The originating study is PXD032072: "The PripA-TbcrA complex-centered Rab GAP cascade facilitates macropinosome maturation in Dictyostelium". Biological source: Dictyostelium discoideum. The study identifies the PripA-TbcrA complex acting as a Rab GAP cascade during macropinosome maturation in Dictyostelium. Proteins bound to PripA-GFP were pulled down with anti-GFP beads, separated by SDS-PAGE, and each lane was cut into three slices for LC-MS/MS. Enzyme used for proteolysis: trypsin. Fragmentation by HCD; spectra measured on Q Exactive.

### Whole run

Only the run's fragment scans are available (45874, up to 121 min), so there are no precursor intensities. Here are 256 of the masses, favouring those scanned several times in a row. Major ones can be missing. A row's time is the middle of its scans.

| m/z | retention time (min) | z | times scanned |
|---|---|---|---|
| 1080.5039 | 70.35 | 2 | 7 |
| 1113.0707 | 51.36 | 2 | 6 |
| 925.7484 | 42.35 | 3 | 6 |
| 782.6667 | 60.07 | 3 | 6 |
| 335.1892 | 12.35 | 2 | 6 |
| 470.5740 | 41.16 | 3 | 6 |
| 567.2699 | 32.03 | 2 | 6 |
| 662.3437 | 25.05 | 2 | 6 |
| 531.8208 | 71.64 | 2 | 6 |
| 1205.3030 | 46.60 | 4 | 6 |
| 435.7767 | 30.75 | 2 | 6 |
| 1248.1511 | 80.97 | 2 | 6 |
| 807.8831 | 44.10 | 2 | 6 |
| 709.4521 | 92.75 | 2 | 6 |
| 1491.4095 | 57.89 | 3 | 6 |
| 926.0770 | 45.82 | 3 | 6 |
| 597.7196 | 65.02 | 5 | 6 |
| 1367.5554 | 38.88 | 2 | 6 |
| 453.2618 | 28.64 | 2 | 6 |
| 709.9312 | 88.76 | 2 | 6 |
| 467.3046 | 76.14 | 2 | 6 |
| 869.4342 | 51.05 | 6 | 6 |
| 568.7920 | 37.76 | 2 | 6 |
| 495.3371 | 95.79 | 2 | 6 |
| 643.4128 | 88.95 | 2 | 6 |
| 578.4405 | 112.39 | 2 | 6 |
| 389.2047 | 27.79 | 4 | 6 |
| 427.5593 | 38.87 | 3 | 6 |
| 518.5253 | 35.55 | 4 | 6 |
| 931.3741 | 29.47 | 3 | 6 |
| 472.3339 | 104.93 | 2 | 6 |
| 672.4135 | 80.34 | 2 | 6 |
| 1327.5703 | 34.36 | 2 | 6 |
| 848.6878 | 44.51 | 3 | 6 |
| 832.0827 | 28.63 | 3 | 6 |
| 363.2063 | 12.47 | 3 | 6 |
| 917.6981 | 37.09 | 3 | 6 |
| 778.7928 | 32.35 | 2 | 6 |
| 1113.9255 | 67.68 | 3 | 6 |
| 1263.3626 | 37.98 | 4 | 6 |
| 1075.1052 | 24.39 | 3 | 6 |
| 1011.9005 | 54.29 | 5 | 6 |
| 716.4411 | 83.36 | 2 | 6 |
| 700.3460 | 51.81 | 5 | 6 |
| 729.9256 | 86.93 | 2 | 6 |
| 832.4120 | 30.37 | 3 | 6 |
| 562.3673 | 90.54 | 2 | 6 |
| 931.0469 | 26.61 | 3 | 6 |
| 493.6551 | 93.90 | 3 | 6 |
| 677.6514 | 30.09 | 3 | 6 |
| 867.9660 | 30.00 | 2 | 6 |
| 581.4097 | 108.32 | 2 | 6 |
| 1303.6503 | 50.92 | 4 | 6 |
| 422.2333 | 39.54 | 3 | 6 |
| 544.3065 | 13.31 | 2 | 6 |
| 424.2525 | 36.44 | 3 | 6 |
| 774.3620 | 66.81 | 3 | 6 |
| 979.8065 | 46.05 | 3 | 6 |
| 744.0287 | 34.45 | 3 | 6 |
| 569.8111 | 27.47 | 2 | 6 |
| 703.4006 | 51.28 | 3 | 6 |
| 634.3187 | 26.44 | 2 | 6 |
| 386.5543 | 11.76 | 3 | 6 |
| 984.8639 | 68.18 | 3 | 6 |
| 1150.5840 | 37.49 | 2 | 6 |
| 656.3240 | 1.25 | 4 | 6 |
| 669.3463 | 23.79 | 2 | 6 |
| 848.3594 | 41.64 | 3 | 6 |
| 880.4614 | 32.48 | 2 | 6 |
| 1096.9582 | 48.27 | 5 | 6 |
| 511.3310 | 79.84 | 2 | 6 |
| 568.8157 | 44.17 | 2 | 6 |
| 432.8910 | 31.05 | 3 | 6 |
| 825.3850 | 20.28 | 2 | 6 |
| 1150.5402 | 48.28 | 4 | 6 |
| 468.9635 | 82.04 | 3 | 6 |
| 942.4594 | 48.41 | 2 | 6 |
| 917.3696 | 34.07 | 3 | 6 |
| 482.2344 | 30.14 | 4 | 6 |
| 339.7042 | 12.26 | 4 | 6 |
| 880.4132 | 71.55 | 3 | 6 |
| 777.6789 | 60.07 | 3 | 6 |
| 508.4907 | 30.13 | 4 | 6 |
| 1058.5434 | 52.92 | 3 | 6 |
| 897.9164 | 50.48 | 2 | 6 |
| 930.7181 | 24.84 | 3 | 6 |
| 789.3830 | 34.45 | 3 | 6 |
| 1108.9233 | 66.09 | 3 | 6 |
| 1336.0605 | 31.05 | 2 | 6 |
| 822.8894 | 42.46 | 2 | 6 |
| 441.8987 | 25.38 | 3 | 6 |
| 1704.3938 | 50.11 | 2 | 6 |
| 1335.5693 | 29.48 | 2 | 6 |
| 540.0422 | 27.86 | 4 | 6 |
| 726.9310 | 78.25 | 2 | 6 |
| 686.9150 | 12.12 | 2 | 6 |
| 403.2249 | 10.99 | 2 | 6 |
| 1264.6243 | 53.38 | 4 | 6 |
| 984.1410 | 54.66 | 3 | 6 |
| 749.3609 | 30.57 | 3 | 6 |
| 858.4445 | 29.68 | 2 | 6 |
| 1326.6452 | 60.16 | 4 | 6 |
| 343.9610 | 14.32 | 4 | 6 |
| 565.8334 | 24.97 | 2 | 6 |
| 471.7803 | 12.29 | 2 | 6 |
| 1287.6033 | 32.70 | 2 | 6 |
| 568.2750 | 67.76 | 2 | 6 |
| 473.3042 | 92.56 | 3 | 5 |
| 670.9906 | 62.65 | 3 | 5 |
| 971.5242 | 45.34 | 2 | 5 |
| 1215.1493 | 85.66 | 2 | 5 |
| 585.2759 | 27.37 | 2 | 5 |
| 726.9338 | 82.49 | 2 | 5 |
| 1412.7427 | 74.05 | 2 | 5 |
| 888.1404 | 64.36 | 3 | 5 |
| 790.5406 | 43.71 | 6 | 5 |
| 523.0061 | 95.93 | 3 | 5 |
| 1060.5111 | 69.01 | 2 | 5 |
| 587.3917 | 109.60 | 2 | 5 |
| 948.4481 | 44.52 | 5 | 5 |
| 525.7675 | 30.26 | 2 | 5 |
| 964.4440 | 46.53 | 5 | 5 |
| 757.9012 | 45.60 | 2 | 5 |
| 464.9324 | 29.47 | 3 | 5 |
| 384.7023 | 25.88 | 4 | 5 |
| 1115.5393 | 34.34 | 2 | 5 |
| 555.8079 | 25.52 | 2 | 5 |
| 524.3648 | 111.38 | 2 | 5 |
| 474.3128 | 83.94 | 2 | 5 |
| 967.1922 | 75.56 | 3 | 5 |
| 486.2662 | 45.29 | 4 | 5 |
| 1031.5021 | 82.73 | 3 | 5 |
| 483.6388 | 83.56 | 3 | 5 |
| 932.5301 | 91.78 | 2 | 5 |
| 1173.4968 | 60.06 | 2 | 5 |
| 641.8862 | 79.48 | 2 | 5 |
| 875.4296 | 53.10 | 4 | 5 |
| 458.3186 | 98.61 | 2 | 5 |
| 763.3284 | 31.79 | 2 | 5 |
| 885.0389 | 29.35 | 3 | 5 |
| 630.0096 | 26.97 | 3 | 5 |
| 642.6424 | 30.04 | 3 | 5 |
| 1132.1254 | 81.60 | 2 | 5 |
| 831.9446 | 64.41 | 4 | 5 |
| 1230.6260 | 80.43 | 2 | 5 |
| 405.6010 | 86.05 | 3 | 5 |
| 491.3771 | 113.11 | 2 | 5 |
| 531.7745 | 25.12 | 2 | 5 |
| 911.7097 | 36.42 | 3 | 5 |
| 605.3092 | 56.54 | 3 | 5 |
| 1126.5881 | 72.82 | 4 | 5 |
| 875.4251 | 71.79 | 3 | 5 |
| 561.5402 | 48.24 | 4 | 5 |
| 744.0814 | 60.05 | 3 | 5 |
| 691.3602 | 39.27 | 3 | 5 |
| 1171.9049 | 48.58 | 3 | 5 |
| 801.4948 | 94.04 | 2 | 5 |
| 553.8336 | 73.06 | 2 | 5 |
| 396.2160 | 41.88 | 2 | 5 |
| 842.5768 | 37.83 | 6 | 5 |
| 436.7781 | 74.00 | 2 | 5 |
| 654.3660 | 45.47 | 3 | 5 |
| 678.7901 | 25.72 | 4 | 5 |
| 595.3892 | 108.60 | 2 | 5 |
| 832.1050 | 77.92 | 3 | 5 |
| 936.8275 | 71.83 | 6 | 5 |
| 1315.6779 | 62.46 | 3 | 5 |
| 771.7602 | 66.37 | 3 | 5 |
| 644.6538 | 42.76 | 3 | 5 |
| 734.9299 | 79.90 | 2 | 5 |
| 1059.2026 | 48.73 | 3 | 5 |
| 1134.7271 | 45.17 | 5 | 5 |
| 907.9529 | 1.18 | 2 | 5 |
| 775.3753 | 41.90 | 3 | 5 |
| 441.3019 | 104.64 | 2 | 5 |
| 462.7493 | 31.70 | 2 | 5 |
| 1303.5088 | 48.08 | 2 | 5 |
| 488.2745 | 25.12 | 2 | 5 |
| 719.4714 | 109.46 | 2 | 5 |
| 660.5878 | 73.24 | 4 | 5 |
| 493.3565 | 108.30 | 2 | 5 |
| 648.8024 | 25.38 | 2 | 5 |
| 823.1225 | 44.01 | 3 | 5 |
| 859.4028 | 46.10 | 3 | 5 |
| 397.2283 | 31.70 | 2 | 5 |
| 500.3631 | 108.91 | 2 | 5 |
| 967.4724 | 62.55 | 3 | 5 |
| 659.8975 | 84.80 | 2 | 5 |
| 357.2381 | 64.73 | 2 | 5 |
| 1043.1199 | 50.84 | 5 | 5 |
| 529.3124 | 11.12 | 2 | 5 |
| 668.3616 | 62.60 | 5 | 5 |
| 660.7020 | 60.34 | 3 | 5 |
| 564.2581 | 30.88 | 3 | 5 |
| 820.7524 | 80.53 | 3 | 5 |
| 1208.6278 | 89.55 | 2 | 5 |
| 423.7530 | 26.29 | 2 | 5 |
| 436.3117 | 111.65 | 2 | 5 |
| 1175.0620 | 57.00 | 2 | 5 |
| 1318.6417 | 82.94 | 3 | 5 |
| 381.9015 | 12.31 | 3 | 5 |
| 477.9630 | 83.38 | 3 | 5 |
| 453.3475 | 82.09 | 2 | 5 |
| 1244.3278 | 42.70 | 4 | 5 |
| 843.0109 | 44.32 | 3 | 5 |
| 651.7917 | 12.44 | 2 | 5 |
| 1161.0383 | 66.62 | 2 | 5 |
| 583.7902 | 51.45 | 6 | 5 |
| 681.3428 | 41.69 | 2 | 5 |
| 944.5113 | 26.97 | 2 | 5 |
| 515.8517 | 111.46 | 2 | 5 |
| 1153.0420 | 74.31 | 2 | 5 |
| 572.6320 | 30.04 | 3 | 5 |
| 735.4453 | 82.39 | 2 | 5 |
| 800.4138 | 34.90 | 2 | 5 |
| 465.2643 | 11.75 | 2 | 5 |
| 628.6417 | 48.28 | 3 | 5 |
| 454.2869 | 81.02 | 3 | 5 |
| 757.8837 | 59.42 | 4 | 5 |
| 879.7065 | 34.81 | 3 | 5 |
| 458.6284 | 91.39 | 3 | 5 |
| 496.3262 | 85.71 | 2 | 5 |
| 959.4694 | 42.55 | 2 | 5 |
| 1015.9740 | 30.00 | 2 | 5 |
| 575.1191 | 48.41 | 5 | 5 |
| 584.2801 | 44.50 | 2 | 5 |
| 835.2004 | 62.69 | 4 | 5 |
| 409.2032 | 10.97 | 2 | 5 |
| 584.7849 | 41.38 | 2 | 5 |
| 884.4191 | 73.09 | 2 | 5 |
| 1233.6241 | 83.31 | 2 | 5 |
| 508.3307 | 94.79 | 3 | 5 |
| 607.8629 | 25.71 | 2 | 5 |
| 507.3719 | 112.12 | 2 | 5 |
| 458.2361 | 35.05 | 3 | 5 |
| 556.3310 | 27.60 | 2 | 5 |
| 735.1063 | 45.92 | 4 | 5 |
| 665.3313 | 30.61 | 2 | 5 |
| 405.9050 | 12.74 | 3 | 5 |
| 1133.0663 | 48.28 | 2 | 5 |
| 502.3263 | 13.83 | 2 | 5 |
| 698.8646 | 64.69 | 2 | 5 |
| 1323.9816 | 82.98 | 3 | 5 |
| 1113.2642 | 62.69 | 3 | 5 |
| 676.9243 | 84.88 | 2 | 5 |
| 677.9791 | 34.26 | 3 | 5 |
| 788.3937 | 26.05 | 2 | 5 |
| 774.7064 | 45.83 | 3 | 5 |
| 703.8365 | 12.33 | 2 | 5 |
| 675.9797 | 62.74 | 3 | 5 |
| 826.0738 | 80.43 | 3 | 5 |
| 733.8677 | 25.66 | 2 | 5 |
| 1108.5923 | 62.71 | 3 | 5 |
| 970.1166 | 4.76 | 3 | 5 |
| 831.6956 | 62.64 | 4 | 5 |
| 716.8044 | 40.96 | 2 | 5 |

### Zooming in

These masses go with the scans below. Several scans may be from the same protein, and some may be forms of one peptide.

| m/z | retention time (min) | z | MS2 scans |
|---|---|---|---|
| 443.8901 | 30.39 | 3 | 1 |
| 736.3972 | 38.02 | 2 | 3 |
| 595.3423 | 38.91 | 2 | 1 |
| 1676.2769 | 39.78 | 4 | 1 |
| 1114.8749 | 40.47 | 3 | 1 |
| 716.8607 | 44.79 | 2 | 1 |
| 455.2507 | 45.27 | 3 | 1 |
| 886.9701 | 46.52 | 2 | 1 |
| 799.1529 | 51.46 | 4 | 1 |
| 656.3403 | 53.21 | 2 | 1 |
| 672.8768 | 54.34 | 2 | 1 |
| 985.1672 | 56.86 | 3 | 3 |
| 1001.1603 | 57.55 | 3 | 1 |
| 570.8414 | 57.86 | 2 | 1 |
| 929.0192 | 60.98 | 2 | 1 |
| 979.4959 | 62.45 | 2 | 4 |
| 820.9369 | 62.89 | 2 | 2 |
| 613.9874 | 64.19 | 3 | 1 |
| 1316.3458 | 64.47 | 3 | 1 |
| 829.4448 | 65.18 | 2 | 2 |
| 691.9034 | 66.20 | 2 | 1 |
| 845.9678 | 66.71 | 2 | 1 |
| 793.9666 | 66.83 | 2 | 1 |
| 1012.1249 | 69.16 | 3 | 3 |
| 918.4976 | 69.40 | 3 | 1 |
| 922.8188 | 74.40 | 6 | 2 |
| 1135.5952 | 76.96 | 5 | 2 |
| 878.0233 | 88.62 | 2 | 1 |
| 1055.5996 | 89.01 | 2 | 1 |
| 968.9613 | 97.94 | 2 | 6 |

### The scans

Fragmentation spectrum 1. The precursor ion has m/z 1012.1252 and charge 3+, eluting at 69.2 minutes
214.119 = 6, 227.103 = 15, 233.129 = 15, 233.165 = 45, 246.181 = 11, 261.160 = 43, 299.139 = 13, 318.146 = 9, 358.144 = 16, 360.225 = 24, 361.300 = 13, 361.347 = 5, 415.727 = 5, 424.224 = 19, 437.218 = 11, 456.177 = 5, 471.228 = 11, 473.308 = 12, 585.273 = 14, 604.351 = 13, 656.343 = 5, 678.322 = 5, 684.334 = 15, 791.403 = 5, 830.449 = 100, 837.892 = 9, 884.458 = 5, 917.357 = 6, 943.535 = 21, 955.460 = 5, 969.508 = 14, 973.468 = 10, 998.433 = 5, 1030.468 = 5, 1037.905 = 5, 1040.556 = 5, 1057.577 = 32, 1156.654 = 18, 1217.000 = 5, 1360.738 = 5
Assignments: none made
Assignment: unknown

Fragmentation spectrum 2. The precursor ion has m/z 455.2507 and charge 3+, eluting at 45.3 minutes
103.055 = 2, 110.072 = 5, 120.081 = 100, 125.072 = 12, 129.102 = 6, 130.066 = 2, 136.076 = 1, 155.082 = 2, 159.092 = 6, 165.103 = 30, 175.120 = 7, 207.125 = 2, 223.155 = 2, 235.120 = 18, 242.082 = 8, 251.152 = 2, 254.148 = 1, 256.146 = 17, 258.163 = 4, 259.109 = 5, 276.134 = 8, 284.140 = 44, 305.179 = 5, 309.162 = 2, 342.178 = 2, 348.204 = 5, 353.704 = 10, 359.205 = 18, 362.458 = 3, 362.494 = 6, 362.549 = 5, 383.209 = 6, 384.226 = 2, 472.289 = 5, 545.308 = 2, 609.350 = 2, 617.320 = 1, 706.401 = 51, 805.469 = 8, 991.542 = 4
Assignments: 175.120 y1+ +R; 359.205 y3+ +PS; 472.289 y4+ +I; 609.350 y5+ +H; 305.179 y5++; 706.401 y6+ +P; 353.704 y6++; 805.469 y7+ +V; 991.542 y8+ +W; 276.134 b2+ +FQ; 342.178 y3-NH3+; 259.109 b2-NH3+; 207.125 int(PH-CO); 223.155 int(HI-CO); 235.120 int(PH); 251.152 int(HI); 256.146 int(PW-CO); 284.140 int(PW); 348.204 int(PHI); 383.209 int(PWV); 617.320 int(PWVPH); 110.072 Imm-H; 120.081 Imm-F; 159.092 Imm-W
Assignment: FQPWVPHIPSR, 99%
From: Polyphosphate kinase (ppkA, Q54BM7)

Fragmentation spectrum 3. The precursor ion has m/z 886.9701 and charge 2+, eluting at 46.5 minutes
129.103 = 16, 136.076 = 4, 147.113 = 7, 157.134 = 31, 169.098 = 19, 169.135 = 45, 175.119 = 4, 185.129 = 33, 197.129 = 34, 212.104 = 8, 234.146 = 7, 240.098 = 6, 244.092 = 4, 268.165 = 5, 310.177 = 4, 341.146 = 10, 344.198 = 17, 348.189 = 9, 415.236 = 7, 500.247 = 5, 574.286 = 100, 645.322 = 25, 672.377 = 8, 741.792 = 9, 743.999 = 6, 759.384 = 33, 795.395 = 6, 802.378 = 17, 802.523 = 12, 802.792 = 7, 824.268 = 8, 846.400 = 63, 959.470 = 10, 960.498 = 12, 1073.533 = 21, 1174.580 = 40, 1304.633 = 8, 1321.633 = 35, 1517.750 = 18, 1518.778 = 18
Assignments: 147.113 y1+ +K; 234.146 y2+ +S; 348.189 y3+ +N; 574.286 y5+ +PE; 645.322 y6+ +A; 846.400 y8+ +SN; 959.470 y9+ +I; 1073.533 y10+ +N; 1174.580 y11+ +T; 1321.633 y12+ +F; 1517.750 y14+ +PV; 759.384 y14++; 185.129 b2+ +AI; 129.103 y1-H2O+; 1304.633 y12-NH3+; 157.134 a2+; 169.098 int(AP); 169.135 int(PV-CO); 197.129 int(PV); 244.092 int(EN); 268.165 int(APV); 341.146 int(PEN); 344.198 int(PVF); 415.236 int(APVF); 672.377 int(PVFTNI)
Assignment: AIAPVFTNISNAPENSK, 99%
From: Putative thioredoxin-5 (trxE, Q54KN7)

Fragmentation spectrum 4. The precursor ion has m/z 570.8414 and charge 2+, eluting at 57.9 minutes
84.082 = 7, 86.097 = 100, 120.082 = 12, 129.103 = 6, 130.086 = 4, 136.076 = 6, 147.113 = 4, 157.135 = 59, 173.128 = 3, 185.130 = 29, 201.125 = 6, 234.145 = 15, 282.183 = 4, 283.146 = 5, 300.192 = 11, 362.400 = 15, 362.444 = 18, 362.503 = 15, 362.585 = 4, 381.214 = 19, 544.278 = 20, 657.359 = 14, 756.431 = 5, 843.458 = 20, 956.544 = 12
Assignments: 147.113 y1+ +K; 234.145 y2+ +S; 381.214 y3+ +F; 544.278 y4+ +Y; 657.359 y5+ +I; 756.431 y6+ +V; 843.458 y7+ +S; 956.544 y8+ +L; 185.130 b2+ +AL; 129.103 y1-H2O+; 130.086 y1-NH3+; 157.135 a2+; 173.128 int(LS-CO); 201.125 int(LS); 282.183 int(LSV-H2O); 300.192 int(LSV); 84.082 Imm-K-NH3; 86.097 Imm-L/I; 120.082 Imm-F; 136.076 Imm-Y
Assignment: ALLSVIYFSK, 99%
From: Uncharacterized protein (DDB_G0274275, Q86J15)

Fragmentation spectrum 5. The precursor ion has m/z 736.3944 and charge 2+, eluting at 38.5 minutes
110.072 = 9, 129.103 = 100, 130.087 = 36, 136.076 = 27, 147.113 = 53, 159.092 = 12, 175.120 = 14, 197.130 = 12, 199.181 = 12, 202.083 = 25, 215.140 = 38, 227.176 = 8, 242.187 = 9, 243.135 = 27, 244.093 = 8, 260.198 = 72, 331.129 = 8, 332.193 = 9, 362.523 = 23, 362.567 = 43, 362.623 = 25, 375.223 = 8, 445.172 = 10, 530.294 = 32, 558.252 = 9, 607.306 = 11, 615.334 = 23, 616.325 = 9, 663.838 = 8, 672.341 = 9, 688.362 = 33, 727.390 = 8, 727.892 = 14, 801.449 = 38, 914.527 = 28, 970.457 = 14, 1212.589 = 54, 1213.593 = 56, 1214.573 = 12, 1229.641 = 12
Assignments: 147.113 y1+ +K; 332.193 y4+ +GAG; 530.294 y6+ +PT; 688.362 y8+ +SA; 801.449 y9+ +I; 914.527 y10+ +L; 202.083 b2+ +SN; 331.129 b3+ +E; 445.172 b4+ +N; 558.252 b5+ +I; 129.103 y1-H2O+; 130.087 y1-NH3+; 727.390 prec-H2O++; 727.892 prec-NH3++
Assignment: SNENILISAPTGAGK, 99%
From: Activating signal cointegrator 1 complex subunit 3 (ascc3, Q54G57)

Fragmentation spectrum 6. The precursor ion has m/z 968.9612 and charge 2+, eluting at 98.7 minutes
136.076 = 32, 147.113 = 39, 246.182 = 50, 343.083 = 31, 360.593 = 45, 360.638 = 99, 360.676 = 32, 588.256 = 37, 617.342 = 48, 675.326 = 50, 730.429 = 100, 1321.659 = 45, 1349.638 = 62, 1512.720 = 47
Assignments: none made
Assignment: no reliable match

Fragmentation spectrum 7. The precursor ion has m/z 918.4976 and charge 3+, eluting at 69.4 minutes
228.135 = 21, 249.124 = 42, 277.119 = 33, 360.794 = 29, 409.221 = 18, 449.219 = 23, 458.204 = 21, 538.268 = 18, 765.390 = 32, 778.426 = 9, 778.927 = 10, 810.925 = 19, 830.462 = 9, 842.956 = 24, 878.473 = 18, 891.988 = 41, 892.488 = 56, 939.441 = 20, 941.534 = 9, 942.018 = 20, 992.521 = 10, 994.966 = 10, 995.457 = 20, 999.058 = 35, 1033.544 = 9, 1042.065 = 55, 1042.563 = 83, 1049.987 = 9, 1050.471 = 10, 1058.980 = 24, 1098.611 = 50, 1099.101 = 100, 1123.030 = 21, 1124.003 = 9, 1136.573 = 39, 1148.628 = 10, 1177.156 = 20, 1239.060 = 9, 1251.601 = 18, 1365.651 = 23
Assignments: 778.426 y13++; 842.956 y14++ +Q[Deamidated]; 892.488 y15++ +V; 942.018 y16++ +V; 999.058 y17++ +N; 1042.563 y18++ +S; 1099.101 y19++ +L; 1148.628 y20++ +V; 1177.156 y21++ +G; 458.204 b4+; 1033.544 y18-H2O++; 1365.651 b13-NH3+; 778.927 y13++ isotope
Assignment: VDWGVLSNVVQ[Deamidated]SPAQIRPLFNQER, 25% / VDWGVLSNVVQSPAQIRPLFNQER with an M+1 precursor, 20% / VDWGVLSNVVQSPAQIRPLFN[Deamidated]QER, 20% / VDWGVLSNVVQSPAQIRPLFNQ[Deamidated]ER, 10% / another sequence or form, 25%
Either deamidation, or the instrument picked a heavier isotope.
From: von Willebrand factor A domain-containing protein DDB_G0292028 (DDB_G0292028, Q54DU5), if the peptide is right

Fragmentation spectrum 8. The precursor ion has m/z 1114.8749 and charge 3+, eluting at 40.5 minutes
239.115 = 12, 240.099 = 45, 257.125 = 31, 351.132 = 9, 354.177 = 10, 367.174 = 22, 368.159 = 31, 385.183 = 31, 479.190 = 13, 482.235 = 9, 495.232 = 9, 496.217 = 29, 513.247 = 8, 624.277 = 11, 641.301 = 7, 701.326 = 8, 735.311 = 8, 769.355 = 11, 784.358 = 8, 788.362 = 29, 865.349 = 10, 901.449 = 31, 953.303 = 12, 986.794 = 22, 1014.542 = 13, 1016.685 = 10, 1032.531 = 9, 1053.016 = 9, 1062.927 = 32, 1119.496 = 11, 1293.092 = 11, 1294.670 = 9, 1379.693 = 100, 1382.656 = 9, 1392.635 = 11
Assignments: 257.125 b2+ +QQ; 385.183 b3+ +Q; 513.247 b4+ +Q; 641.301 b5+ +Q; 769.355 b6+ +Q; 239.115 b2-H2O+; 240.099 b2-NH3+; 367.174 b3-H2O+; 368.159 b3-NH3+; 495.232 b4-H2O+; 496.217 b4-NH3+; 624.277 b5-NH3+; 1392.635 b11-NH3+
Assignment: QQQQQQQQQQQQQQQQQQQQQQQHIK, 30% / QQQQQQQQQQQQQQQQQQQQQQQHLK, 30% / another sequence or form, 40%
Leucine and isoleucine cannot be told apart here.
From: Uncharacterized protein (MF12, Q1ZXD8), if the peptide is right

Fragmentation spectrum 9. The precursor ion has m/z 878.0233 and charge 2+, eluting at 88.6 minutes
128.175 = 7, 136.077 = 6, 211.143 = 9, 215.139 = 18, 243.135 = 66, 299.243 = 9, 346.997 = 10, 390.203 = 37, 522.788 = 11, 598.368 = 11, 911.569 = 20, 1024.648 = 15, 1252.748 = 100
Assignments: 598.368 y5+; 911.569 y8+ +SLL; 1024.648 y9+ +I; 1252.748 y11+ +PM; 243.135 b2+ +IE; 390.203 b3+ +F; 215.139 a2+; 211.143 int(LP)
Assignment: IEFLPMISLLNPVLR, 90%
From: Uncharacterized protein (DDB_G0274275, Q86J15)

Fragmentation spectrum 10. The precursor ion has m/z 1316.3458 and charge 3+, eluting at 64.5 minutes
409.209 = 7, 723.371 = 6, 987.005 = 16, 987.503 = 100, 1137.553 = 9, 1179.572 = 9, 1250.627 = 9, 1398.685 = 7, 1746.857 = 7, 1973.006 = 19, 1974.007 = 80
Assignments: 987.503 y17++; 1974.007 b20+
Assignment: DIEVPASVLSTVSSLTSSVTNPLYM[Oxidation]NPQSIPNVSQQK, 55% / another sequence or form, 45%
From: Uncharacterized protein (DDB_G0293990, Q54B11), if the peptide is right

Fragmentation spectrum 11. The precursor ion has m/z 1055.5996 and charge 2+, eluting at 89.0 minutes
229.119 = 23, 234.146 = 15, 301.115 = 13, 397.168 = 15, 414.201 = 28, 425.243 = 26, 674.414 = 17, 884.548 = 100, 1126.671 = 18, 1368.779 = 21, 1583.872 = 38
Assignments: 234.146 y2+ +SK; 674.414 y6+; 884.548 y8+ +PI; 1126.671 y10+ +LE; 1368.779 y12+ +EL; 1583.872 y15+ +GGT; 229.119 b2+ +ID; 414.201 b4+ +AN; 397.168 b4-NH3+; 301.115 int(DAN); 425.243 int(PIVD)
Assignment: IDANLGGTELLEPIVDILSK, 90%
From: von Willebrand factor A domain-containing protein DDB_G0292028 (DDB_G0292028, Q54DU5)

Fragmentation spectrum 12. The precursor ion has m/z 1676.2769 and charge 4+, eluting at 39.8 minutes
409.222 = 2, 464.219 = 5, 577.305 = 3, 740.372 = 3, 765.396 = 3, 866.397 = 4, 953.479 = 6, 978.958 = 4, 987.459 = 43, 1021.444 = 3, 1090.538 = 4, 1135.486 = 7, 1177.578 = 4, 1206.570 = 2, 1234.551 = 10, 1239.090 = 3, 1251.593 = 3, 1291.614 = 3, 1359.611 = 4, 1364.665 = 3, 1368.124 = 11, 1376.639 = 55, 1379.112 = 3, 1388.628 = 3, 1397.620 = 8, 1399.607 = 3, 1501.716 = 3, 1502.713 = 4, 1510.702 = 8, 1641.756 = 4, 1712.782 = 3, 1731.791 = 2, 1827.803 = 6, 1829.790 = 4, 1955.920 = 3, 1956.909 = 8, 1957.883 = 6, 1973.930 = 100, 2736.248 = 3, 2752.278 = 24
Assignments: none made
Assignment: none found

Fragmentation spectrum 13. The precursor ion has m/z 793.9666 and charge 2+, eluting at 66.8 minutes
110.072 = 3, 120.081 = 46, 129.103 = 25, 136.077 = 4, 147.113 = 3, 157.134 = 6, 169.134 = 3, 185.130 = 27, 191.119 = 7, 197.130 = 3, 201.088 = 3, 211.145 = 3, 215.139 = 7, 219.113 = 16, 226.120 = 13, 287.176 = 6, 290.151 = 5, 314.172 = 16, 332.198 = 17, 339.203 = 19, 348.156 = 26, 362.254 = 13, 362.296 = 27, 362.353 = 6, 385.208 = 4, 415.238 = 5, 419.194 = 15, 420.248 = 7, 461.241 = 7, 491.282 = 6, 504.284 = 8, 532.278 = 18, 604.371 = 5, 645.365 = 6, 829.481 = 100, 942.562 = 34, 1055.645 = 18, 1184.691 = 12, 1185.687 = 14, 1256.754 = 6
Assignments: 147.113 y1+ +K; 420.248 y4+ +TTA; 491.282 y5+ +A; 604.371 y6+ +L; 829.481 y8+ +PQ; 415.238 y8++; 942.562 y9+ +L; 1055.645 y10+ +I; 1184.691 y11+ +E; 185.130 b2+ +IA; 332.198 b3+ +F; 532.278 b5+ +AE; 645.365 b6+ +I; 129.103 y1-H2O+; 157.134 a2+; 504.284 a5+; 191.119 int(AF-CO); 201.088 int(AE); 211.145 int(LP); 219.113 int(AF); 226.120 int(PQ); 290.151 int(AFA); 314.172 int(AEI); 339.203 int(LPQ); 348.156 int(FAE); 419.194 int(AFAE); 461.241 int(FAEI); 120.081 Imm-F; 1185.687 y11+ isotope
Assignment: IAFAEILPQLATTAK, 99%
From: Probable serine/threonine-protein kinase vps15 (vps15, Q54S77)

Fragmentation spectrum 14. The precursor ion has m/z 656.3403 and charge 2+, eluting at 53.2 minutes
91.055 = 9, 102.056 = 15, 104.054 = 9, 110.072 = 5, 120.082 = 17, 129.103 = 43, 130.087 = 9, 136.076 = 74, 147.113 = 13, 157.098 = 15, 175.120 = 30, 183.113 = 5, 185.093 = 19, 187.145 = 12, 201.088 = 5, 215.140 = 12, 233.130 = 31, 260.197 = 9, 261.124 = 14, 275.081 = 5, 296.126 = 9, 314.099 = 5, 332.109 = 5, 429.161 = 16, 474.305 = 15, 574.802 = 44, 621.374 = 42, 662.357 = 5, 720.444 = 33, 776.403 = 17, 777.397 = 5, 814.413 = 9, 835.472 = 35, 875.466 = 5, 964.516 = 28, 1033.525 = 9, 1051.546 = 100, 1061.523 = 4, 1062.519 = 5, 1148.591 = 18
Assignments: 175.120 y1+ +R; 474.305 y4+ +SVI; 621.374 y5+ +F; 720.444 y6+ +V; 835.472 y7+ +D; 964.516 y8+ +E; 1051.546 y9+ +S; 1148.591 y10+ +P; 574.802 y10++; 261.124 b2+ +YP; 233.130 a2+; 157.098 int(PS-CO); 185.093 int(PS); 314.099 int(SED-H2O); 332.109 int(SED); 429.161 int(PSED); 102.056 Imm-E; 120.082 Imm-F; 136.076 Imm-Y
Assignment: YPSEDVFSVIR, 99%
From: Polyphosphate kinase (ppkA, Q54BM7)

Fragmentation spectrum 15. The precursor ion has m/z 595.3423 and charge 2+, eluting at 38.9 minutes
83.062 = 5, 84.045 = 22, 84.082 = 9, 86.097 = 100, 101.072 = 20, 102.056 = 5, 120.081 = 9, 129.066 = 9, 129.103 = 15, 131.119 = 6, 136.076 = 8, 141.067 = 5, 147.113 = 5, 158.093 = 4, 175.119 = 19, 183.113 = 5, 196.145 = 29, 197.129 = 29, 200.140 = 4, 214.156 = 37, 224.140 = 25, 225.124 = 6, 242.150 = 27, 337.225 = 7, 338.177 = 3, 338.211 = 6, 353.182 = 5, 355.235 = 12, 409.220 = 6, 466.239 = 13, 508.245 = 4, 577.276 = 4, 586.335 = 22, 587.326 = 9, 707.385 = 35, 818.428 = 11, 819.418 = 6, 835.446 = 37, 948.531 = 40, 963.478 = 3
Assignments: 175.119 y1+ +R; 466.239 y3+ +QY; 707.385 y5+ +LQ; 835.446 y6+ +Q; 948.531 y7+ +L; 242.150 b2+ +QL; 355.235 b3+ +L; 158.093 y1-NH3+; 577.276 y4-NH3+; 224.140 b2-H2O+; 225.124 b2-NH3+; 337.225 b3-H2O+; 338.211 b3-NH3+; 101.072 a1+; 214.156 a2+; 586.335 prec-H2O++; 84.045 Imm-Q-NH3; 86.097 Imm-L/I; 136.076 Imm-Y
Assignment: QLLQLQQYR, 99%
From: Uncharacterized protein (DDB_G0274275, Q86J15)

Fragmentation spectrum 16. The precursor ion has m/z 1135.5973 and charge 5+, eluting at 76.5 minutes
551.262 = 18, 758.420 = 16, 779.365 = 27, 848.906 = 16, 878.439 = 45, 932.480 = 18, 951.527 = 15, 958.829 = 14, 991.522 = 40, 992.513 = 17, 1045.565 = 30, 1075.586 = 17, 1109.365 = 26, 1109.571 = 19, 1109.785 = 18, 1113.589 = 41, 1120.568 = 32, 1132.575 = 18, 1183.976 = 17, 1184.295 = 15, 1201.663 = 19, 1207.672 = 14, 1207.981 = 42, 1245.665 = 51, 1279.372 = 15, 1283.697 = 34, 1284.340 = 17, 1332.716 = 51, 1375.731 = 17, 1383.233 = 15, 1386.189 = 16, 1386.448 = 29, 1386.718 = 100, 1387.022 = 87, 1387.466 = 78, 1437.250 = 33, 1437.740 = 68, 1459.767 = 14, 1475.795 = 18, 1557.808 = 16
Assignments: none made
Assignment: not identified

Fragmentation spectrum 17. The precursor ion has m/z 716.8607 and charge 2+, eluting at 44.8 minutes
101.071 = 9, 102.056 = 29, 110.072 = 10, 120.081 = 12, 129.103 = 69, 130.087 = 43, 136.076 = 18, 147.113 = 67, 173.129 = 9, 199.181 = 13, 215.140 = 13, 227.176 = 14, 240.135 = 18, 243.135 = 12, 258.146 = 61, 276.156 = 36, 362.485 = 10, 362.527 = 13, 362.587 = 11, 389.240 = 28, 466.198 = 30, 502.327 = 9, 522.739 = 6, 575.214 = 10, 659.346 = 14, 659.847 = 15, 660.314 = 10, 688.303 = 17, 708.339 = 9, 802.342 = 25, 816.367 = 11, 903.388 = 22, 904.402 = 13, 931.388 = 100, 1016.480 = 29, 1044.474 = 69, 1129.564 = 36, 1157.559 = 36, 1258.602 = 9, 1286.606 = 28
Assignments: 147.113 y1+ +K; 276.156 y2+ +E; 389.240 y3+ +L; 502.327 y4+ +L; 931.388 b7+; 466.198 b7++; 1044.474 b8+ +L; 522.739 b8++; 1157.559 b9+ +L; 1286.606 b10+ +E; 129.103 y1-H2O+; 130.087 y1-NH3+; 258.146 y2-H2O+; 1016.480 a8+; 1129.564 a9+; 1258.602 a10+; 708.339 prec-NH3++; 199.181 int(LL-CO); 215.140 int(LE-CO); 227.176 int(LL); 243.135 int(LE); 102.056 Imm-E; 120.081 Imm-F
Assignment: DVDEFFRLLEK with a sodium ion in place of a proton (+21.982 Da); the site is not settled, 40% / another sequence or form, 60%
From: Uncharacterized protein (DDB_G0289787, Q54H60), if the peptide is right

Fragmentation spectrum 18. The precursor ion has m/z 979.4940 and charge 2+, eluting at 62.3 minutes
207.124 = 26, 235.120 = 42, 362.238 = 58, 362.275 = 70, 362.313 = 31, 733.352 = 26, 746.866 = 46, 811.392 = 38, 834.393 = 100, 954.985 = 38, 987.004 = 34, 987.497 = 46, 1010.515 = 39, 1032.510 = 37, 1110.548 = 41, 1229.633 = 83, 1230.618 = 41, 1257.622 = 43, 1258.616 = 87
Assignments: none made
Assignment: unassigned

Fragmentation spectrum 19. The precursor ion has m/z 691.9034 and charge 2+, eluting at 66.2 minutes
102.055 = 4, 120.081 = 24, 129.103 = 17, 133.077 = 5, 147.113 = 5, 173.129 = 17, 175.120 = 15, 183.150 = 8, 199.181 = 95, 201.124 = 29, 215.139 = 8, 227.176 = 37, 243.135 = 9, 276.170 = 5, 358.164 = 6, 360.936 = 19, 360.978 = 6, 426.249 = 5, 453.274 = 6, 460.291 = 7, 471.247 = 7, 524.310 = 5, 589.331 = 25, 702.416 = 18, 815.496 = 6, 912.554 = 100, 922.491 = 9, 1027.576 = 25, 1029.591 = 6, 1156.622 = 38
Assignments: 175.120 y1+ +R; 276.170 y2+ +T; 460.291 y4+ +LA; 589.331 y5+ +E; 702.416 y6+ +L; 815.496 y7+ +L; 912.554 y8+ +P; 1027.576 y9+ +D; 1156.622 y10+ +E; 227.176 b2+ +LL; 471.247 b4+ +ED; 199.181 a2+; 215.139 int(LE-CO); 243.135 int(LE); 358.164 int(LED); 453.274 int(PLLE); 102.055 Imm-E
Assignment: LLEDPLLELATR, 99%
From: UPF0652 protein (DDB_G0293552, Q54BM8)

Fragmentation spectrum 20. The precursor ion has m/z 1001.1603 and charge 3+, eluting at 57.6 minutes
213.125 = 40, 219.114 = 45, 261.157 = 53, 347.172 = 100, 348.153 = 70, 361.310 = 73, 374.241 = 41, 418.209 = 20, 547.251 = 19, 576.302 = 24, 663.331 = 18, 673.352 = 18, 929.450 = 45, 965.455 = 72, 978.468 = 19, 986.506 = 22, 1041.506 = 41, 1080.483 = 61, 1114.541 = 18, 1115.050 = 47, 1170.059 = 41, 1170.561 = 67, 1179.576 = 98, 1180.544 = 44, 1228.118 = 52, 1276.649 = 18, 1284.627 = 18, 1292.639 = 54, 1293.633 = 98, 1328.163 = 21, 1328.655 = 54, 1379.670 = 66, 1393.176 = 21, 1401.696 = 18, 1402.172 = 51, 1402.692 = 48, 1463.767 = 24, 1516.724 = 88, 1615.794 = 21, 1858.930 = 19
Assignments: 261.157 y2+ +NK; 374.241 y3+ +L; 576.302 y5+ +SD; 663.331 y6+ +S; 965.455 y9+ +SNT; 1080.483 y10+ +D; 1292.639 y12+ +LV; 1379.670 y13+ +S; 1516.724 y14+ +H; 1615.794 y15+ +V; 929.450 y17++ +NQ; 1114.541 y20++ +EQL; 1228.118 y22++ +VQ; 1328.163 y24++ +AE; 1401.696 y25++ +F; 347.172 b3+ +AQF; 418.209 b4+ +A; 547.251 b5+ +E; 1170.059 b21++; 1041.506 y19-NH3++; 1393.176 y25-NH3++; 219.114 int(FA); 348.153 int(FAE); 1170.561 b21++ isotope; 1328.655 y24++ isotope
Assignment: AQFAEVQEQLNQVHSLVDSNTSSDLNK, 75% / another sequence or form, 25%

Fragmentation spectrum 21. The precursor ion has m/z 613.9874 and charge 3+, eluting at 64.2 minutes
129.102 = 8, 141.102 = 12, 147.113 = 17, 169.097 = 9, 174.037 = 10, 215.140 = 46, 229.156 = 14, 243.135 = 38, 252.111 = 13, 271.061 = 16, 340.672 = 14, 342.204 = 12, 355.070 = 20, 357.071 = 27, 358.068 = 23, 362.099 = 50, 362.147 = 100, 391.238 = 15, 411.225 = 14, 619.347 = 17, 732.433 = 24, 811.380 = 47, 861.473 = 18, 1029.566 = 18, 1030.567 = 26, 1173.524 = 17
Assignments: 147.113 y1+ +K; 391.238 y3+ +ML; 619.347 y5+ +LD; 732.433 y6+ +I; 861.473 y7+ +E; 1029.566 y9+ +PA; 243.135 b2+ +LE; 342.204 b3+ +V; 340.672 b6++ +SHN; 811.380 b7+ +M; 129.102 y1-H2O+; 411.225 b4-H2O+; 215.140 a2+; 141.102 int(PA-CO); 169.097 int(PA); 252.111 int(HN)
Assignment: LEVSHNMPAEILDMLK, 99%
From: Polyphosphate kinase (ppkA, Q54BM7)

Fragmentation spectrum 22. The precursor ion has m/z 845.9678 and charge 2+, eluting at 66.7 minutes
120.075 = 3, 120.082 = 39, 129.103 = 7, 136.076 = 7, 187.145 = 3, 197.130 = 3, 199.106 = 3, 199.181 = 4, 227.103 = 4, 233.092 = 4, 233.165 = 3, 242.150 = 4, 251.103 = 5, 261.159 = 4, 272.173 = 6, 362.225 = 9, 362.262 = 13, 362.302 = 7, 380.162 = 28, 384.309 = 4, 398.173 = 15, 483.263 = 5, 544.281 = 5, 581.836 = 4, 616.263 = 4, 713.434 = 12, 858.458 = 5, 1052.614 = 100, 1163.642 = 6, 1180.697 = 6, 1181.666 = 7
Assignments: 272.173 y2+ +PR; 713.434 y6+; 1052.614 y9+ +PLE; 251.103 b2+ +YS; 398.173 b3+ +F; 1163.642 y10-NH3+; 581.836 y10-H2O++; 233.092 b2-H2O+; 380.162 b3-H2O+; 233.165 int(FL-CO); 242.150 int(LQ); 261.159 int(FL); 120.082 Imm-F; 136.076 Imm-Y
Assignment: YSFLQPLESQIIPR, 90%
From: Carbohydrate-binding domain-containing protein (DDB_G0282463, Q54SH6)

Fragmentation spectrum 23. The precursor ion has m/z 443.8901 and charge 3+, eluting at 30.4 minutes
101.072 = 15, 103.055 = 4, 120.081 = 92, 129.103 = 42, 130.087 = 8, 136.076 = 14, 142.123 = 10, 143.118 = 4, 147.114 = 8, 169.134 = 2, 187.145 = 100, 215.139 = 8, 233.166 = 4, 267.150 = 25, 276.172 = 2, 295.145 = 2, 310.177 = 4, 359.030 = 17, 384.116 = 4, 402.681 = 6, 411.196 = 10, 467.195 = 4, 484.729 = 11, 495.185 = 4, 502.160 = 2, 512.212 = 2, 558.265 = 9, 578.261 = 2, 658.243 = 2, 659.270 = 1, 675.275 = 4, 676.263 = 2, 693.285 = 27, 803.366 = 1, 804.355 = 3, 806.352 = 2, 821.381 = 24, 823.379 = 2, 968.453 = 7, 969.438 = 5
Assignments: none made
Assignment: no reliable match

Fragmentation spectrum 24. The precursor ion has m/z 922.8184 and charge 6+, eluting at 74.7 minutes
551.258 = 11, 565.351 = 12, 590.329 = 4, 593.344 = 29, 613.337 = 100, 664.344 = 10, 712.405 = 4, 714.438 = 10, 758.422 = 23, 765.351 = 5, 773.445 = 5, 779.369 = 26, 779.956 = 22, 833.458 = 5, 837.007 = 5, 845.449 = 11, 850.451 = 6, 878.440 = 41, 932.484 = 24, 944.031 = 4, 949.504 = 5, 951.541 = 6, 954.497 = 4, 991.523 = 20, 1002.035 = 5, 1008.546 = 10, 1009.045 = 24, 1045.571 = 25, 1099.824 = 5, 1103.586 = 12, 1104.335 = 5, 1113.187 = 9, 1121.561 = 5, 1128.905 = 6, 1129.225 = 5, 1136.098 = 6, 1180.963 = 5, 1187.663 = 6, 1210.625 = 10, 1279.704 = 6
Assignments: none made
Assignment: not identified

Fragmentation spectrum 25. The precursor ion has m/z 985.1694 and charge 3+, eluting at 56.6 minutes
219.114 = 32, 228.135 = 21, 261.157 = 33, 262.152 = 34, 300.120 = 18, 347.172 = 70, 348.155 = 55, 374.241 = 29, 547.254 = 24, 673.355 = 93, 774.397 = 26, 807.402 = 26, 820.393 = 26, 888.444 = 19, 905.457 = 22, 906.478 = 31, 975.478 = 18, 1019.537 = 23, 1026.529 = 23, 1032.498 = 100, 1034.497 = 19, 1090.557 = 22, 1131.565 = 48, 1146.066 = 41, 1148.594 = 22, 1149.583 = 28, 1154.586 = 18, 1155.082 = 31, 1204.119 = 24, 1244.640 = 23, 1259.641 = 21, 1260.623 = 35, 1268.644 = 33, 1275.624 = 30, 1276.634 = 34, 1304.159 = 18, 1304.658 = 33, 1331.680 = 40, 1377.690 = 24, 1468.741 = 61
Assignments: 261.157 y2+ +NK; 374.241 y3+ +L; 673.355 y6+ +PSD; 774.397 y7+ +T; 888.444 y8+ +N; 975.478 y9+ +S; 1032.498 y10+ +G; 1131.565 y11+ +V; 1244.640 y12+ +L; 1331.680 y13+ +S; 1468.741 y14+ +H; 905.457 y17++ +NQV; 1154.586 y21++; 1204.119 y22++ +V; 1268.644 y23++ +E; 1304.159 y24++ +A; 1377.690 y25++ +F; 347.172 b3+ +AQF; 547.254 b5+ +AE; 1090.557 b20++; 1146.066 y21-NH3++; 1259.641 y23-H2O++; 219.114 int(FA); 228.135 int(VQ); 300.120 int(PSD); 348.155 int(FAE); 1155.082 y21++ isotope; 1304.658 y24++ isotope
Assignment: AQFAEVQEQLNQVHSLVGSNTPSDLNK, 75% / another sequence or form, 25%

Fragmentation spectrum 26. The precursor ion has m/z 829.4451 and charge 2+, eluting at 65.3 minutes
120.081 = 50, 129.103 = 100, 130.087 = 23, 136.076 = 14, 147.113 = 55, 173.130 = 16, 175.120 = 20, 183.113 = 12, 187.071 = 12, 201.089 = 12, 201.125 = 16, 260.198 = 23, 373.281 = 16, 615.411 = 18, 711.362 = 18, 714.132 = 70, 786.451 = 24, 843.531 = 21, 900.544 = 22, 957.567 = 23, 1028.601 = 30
Assignments: 147.113 y1+ +K; 260.198 y2+ +I; 373.281 y3+ +L; 615.411 y5+ +LE; 843.531 y7+ +DL; 957.567 y8+ +N; 1028.601 y9+ +A; 201.125 b2+ +LS; 129.103 y1-H2O+; 130.087 y1-NH3+; 183.113 b2-H2O+; 173.130 a2+; 187.071 int(GE)
Assignment: LSGEDQANDLLELIK, 99%
From: Polyphosphate kinase (ppkA, Q54BM7)

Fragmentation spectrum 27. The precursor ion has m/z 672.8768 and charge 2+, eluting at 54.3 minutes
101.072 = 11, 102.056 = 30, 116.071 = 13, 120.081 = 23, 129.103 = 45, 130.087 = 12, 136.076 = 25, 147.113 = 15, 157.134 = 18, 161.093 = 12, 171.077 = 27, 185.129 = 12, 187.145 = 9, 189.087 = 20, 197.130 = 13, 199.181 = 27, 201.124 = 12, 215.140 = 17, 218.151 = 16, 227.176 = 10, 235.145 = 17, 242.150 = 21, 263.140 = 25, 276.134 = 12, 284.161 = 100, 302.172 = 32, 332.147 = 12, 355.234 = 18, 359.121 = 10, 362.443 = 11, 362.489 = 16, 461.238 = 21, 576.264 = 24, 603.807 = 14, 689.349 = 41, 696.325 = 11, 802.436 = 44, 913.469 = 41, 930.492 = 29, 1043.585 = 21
Assignments: 147.113 y1+ +K; 218.151 y2+ +A; 461.238 y4+ +NE; 576.264 y5+ +D; 689.349 y6+ +I; 802.436 y7+ +L; 930.492 y8+ +Q; 1043.585 y9+ +I; 189.087 b2+ +ST; 302.172 b3+ +L; 129.103 y1-H2O+; 130.087 y1-NH3+; 201.124 y2-NH3+; 913.469 y8-NH3+; 171.077 b2-H2O+; 284.161 b3-H2O+; 161.093 a2+; 187.145 int(TL-CO); 197.130 int(TL-H2O); 199.181 int(LI-CO); 215.140 int(TL); 227.176 int(LI); 242.150 int(IQ); 355.234 int(LIQ); 359.121 int(DNE); 101.072 Imm-Q; 102.056 Imm-E
Assignment: STLIQLIDNEAK, 99%
From: Polyphosphate kinase (ppkA, Q54BM7)

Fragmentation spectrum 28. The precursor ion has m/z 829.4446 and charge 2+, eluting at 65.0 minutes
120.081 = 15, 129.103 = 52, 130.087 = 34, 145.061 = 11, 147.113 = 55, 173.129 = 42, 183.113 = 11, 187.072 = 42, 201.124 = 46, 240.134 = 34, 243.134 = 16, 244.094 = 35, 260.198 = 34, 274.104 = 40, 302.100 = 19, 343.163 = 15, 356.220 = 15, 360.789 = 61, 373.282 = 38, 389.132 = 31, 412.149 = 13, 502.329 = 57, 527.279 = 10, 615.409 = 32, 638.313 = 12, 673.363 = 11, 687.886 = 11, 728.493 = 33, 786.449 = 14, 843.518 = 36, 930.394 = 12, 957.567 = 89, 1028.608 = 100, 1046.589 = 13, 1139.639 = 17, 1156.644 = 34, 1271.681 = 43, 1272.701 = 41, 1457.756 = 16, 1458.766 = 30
The same precursor as scan 26 and at about the same time. Shared peaks include scan 26's b2+, y1+, y2+, y3+, y5+, y7+, y8+ and y9+.
Assignments: 147.113 y1+ +K; 260.198 y2+ +I; 373.282 y3+ +L; 502.329 y4+ +E; 615.409 y5+ +L; 728.493 y6+ +L; 843.518 y7+ +D; 957.567 y8+ +N; 1028.608 y9+ +A; 1156.644 y10+ +Q; 1271.681 y11+ +D; 1457.756 y13+ +GE; 201.124 b2+ +LS; 930.394 b9+; 129.103 y1-H2O+; 130.087 y1-NH3+; 1139.639 y10-NH3+; 183.113 b2-H2O+; 240.134 b3-H2O+; 173.129 a2+; 145.061 int(SG); 187.072 int(GE); 243.134 int(LE); 244.094 int(DQ); 274.104 int(SGE); 302.100 int(GED); 343.163 int(NDL); 356.220 int(LLE); 389.132 int(SGED)
Assignment: LSGEDQANDLLELIK, 99%
From: Polyphosphate kinase (ppkA, Q54BM7)

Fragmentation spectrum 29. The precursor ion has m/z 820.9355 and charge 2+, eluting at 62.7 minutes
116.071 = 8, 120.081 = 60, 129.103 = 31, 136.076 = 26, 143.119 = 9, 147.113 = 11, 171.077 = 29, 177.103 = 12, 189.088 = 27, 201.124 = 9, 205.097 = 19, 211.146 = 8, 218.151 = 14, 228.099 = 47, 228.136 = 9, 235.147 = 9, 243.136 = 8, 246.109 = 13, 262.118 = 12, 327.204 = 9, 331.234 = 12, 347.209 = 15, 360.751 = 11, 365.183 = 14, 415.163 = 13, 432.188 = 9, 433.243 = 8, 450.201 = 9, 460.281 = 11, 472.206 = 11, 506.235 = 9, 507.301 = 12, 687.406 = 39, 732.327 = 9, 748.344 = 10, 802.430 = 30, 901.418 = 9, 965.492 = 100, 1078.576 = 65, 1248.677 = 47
Assignments: 147.113 y1+ +K; 218.151 y2+ +A; 331.234 y3+ +I; 460.281 y4+ +E; 687.406 y6+ +NL; 802.430 y7+ +D; 965.492 y8+ +Y; 1078.576 y9+ +I; 1248.677 y11+ +GL; 189.088 b2+ +ST; 246.109 b3+ +G; 450.201 b5+ +FG; 129.103 y1-H2O+; 201.124 y2-NH3+; 171.077 b2-H2O+; 228.099 b3-H2O+; 432.188 b5-H2O+; 177.103 int(GF-CO); 205.097 int(GF); 228.136 int(NL); 243.136 int(LE); 262.118 int(GFG); 472.206 int(DNLE); 120.081 Imm-F; 136.076 Imm-Y
Assignment: STGFGLIYDNLEIAK, 99%
From: Small ribosomal subunit protein eS24 (rps24, Q75K27)

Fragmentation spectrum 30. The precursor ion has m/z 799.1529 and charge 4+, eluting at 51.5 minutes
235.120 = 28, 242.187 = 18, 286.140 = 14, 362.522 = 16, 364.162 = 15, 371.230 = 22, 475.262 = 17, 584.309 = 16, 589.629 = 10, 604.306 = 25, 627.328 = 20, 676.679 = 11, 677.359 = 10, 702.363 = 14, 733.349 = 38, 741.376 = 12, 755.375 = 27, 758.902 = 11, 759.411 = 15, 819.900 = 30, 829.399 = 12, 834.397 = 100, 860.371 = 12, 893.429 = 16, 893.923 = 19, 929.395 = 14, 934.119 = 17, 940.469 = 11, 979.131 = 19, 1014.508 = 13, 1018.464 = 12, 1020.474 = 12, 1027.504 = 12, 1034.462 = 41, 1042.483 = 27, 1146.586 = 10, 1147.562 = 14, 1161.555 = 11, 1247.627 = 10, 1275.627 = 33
Assignments: 475.262 y4+; 604.306 y5+ +E; 733.349 y6+ +E; 834.397 y7+ +T; 1020.474 y8+ +W; 1027.504 y25+++; 242.187 b2+ +IK; 371.230 b3+ +E; 758.902 b13++; 584.309 b15+++ +PH; 627.328 b16+++ +E; 364.162 int(PHE); 759.411 b13++ isotope
Assignment: IKELESSRPVETFPHEFFWTEEVNSR, 40% / another sequence or form, 60%

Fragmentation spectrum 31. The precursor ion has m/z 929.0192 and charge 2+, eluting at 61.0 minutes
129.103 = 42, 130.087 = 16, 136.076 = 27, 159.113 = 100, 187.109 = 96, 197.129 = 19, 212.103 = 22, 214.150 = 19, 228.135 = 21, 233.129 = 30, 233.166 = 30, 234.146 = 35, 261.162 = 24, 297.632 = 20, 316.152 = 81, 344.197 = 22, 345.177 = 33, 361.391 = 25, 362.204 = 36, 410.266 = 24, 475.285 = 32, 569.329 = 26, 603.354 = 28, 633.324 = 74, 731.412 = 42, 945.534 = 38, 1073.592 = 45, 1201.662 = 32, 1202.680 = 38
Assignments: 234.146 y2+ +SK; 362.204 y3+ +Q; 475.285 y4+ +L; 603.354 y5+ +Q; 731.412 y6+ +Q; 945.534 y8+ +TL; 1073.592 y9+ +Q; 1201.662 y10+ +Q; 187.109 b2+ +SV; 316.152 b3+ +E; 129.103 y1-H2O+; 130.087 y1-NH3+; 344.197 y3-H2O+; 345.177 y3-NH3+; 159.113 a2+; 228.135 int(LN)
Assignment: SVELNLQQTLQQLQSK, 99%
From: Zipper-like domain-containing protein (zipA, Q54L07)

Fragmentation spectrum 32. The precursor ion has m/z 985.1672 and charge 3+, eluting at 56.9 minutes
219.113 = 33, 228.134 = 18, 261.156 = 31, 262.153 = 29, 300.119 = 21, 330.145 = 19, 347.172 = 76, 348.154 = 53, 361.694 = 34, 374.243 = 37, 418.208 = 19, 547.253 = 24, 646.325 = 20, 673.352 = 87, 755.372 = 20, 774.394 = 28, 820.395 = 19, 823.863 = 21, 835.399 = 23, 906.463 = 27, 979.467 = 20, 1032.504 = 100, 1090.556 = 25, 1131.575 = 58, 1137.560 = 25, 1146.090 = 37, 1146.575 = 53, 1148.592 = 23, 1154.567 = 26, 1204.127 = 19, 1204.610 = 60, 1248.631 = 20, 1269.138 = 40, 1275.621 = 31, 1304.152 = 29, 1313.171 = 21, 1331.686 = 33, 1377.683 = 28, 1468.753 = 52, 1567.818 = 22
Assignments: 261.156 y2+ +NK; 374.243 y3+ +L; 673.352 y6+ +PSD; 774.394 y7+ +T; 1032.504 y10+ +GSN; 1131.575 y11+ +V; 1331.686 y13+ +SL; 1468.753 y14+ +H; 1567.818 y15+ +V; 1154.567 y21++; 1204.127 y22++ +V; 1304.152 y24++ +AE; 1377.683 y25++ +F; 347.172 b3+ +AQF; 418.208 b4+ +A; 547.253 b5+ +E; 646.325 b6+ +V; 1090.556 b20++; 330.145 b3-NH3+; 979.467 prec-NH3+++; 219.113 int(FA); 228.134 int(VQ); 300.119 int(PSD); 348.154 int(FAE)
Assignment: AQFAEVQEQLNQVHSLVGSNTPSDLNK, 75% / another sequence or form, 25%

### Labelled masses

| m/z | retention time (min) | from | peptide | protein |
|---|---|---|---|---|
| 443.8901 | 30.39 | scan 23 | unassigned | - |
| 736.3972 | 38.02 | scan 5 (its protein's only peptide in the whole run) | SNENILISAPTGAGK | ascc3 (rests on one peptide) |
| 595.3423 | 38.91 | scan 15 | QLLQLQQYR | Uncharacterized protein (Q86J15) |
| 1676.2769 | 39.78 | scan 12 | unassigned | - |
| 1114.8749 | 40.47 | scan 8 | QQQQQQQQQQQQQQQQQQQQQQQHIK (only a guess) | MF12, if the peptide is right |
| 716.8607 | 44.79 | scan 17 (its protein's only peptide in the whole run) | DVDEFFRLLEK with a sodium ion in place of a proton (+21.982 Da); the site is not settled (only a guess) | Uncharacterized protein (Q54H60), if the peptide is right (rests on one peptide) |
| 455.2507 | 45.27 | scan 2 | FQPWVPHIPSR | ppkA |
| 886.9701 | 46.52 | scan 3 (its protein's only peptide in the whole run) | AIAPVFTNISNAPENSK | trxE (rests on one peptide) |
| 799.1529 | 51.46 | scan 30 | IKELESSRPVETFPHEFFWTEEVNSR (only a guess) | - |
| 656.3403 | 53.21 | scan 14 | YPSEDVFSVIR | ppkA |
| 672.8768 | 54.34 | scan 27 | STLIQLIDNEAK | ppkA |
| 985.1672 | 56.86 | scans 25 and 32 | AQFAEVQEQLNQVHSLVGSNTPSDLNK (uncertain) | - |
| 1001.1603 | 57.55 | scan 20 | AQFAEVQEQLNQVHSLVDSNTSSDLNK (uncertain) | - |
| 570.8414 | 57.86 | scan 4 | ALLSVIYFSK | Uncharacterized protein (Q86J15) |
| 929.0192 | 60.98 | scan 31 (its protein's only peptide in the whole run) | SVELNLQQTLQQLQSK | zipA (rests on one peptide) |
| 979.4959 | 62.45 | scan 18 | unassigned | - |
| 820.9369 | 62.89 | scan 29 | STGFGLIYDNLEIAK | rps24 |
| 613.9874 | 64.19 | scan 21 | LEVSHNMPAEILDMLK | ppkA |
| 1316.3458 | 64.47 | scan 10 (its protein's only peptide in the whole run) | DIEVPASVLSTVSSLTSSVTNPLYM[Oxidation]NPQSIPNVSQQK (uncertain) | Uncharacterized protein (Q54B11), if the peptide is right (rests on one peptide) |
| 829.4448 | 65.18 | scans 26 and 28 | LSGEDQANDLLELIK | ppkA |
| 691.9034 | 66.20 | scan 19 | LLEDPLLELATR | DDB_G0293552 |
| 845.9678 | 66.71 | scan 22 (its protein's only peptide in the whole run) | YSFLQPLESQIIPR | Carbohydrate-binding domain-containing protein (Q54SH6) (rests on one peptide) |
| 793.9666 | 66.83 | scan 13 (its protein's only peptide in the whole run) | IAFAEILPQLATTAK | vps15 (rests on one peptide) |
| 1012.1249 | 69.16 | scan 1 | unassigned | - |
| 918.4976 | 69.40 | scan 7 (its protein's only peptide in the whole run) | VDWGVLSNVVQ[Deamidated]SPAQIRPLFNQER (only a guess) | DDB_G0292028, if the peptide is right (rests on one peptide) |
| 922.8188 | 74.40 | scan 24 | unassigned | - |
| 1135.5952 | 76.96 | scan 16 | unassigned | - |
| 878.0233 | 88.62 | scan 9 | IEFLPMISLLNPVLR | Uncharacterized protein (Q86J15) |
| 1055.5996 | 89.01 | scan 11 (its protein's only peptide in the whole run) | IDANLGGTELLEPIVDILSK | DDB_G0292028 (rests on one peptide) |
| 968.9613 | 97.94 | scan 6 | unassigned | - |

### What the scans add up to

- Scans 2, 14, 21, 26, 27 and 28: 5 peptides of Polyphosphate kinase (ppkA, Q54BM7). These scans cover residues 597-611, 625-640, 675-685, 692-702 and 877-888 of its 1053 residues.
- Scans 4, 9 and 15: 3 peptides of Uncharacterized protein (DDB_G0274275, Q86J15). These scans cover residues 1051-1059, 1255-1269 and 3095-3104 of its 3417 residues.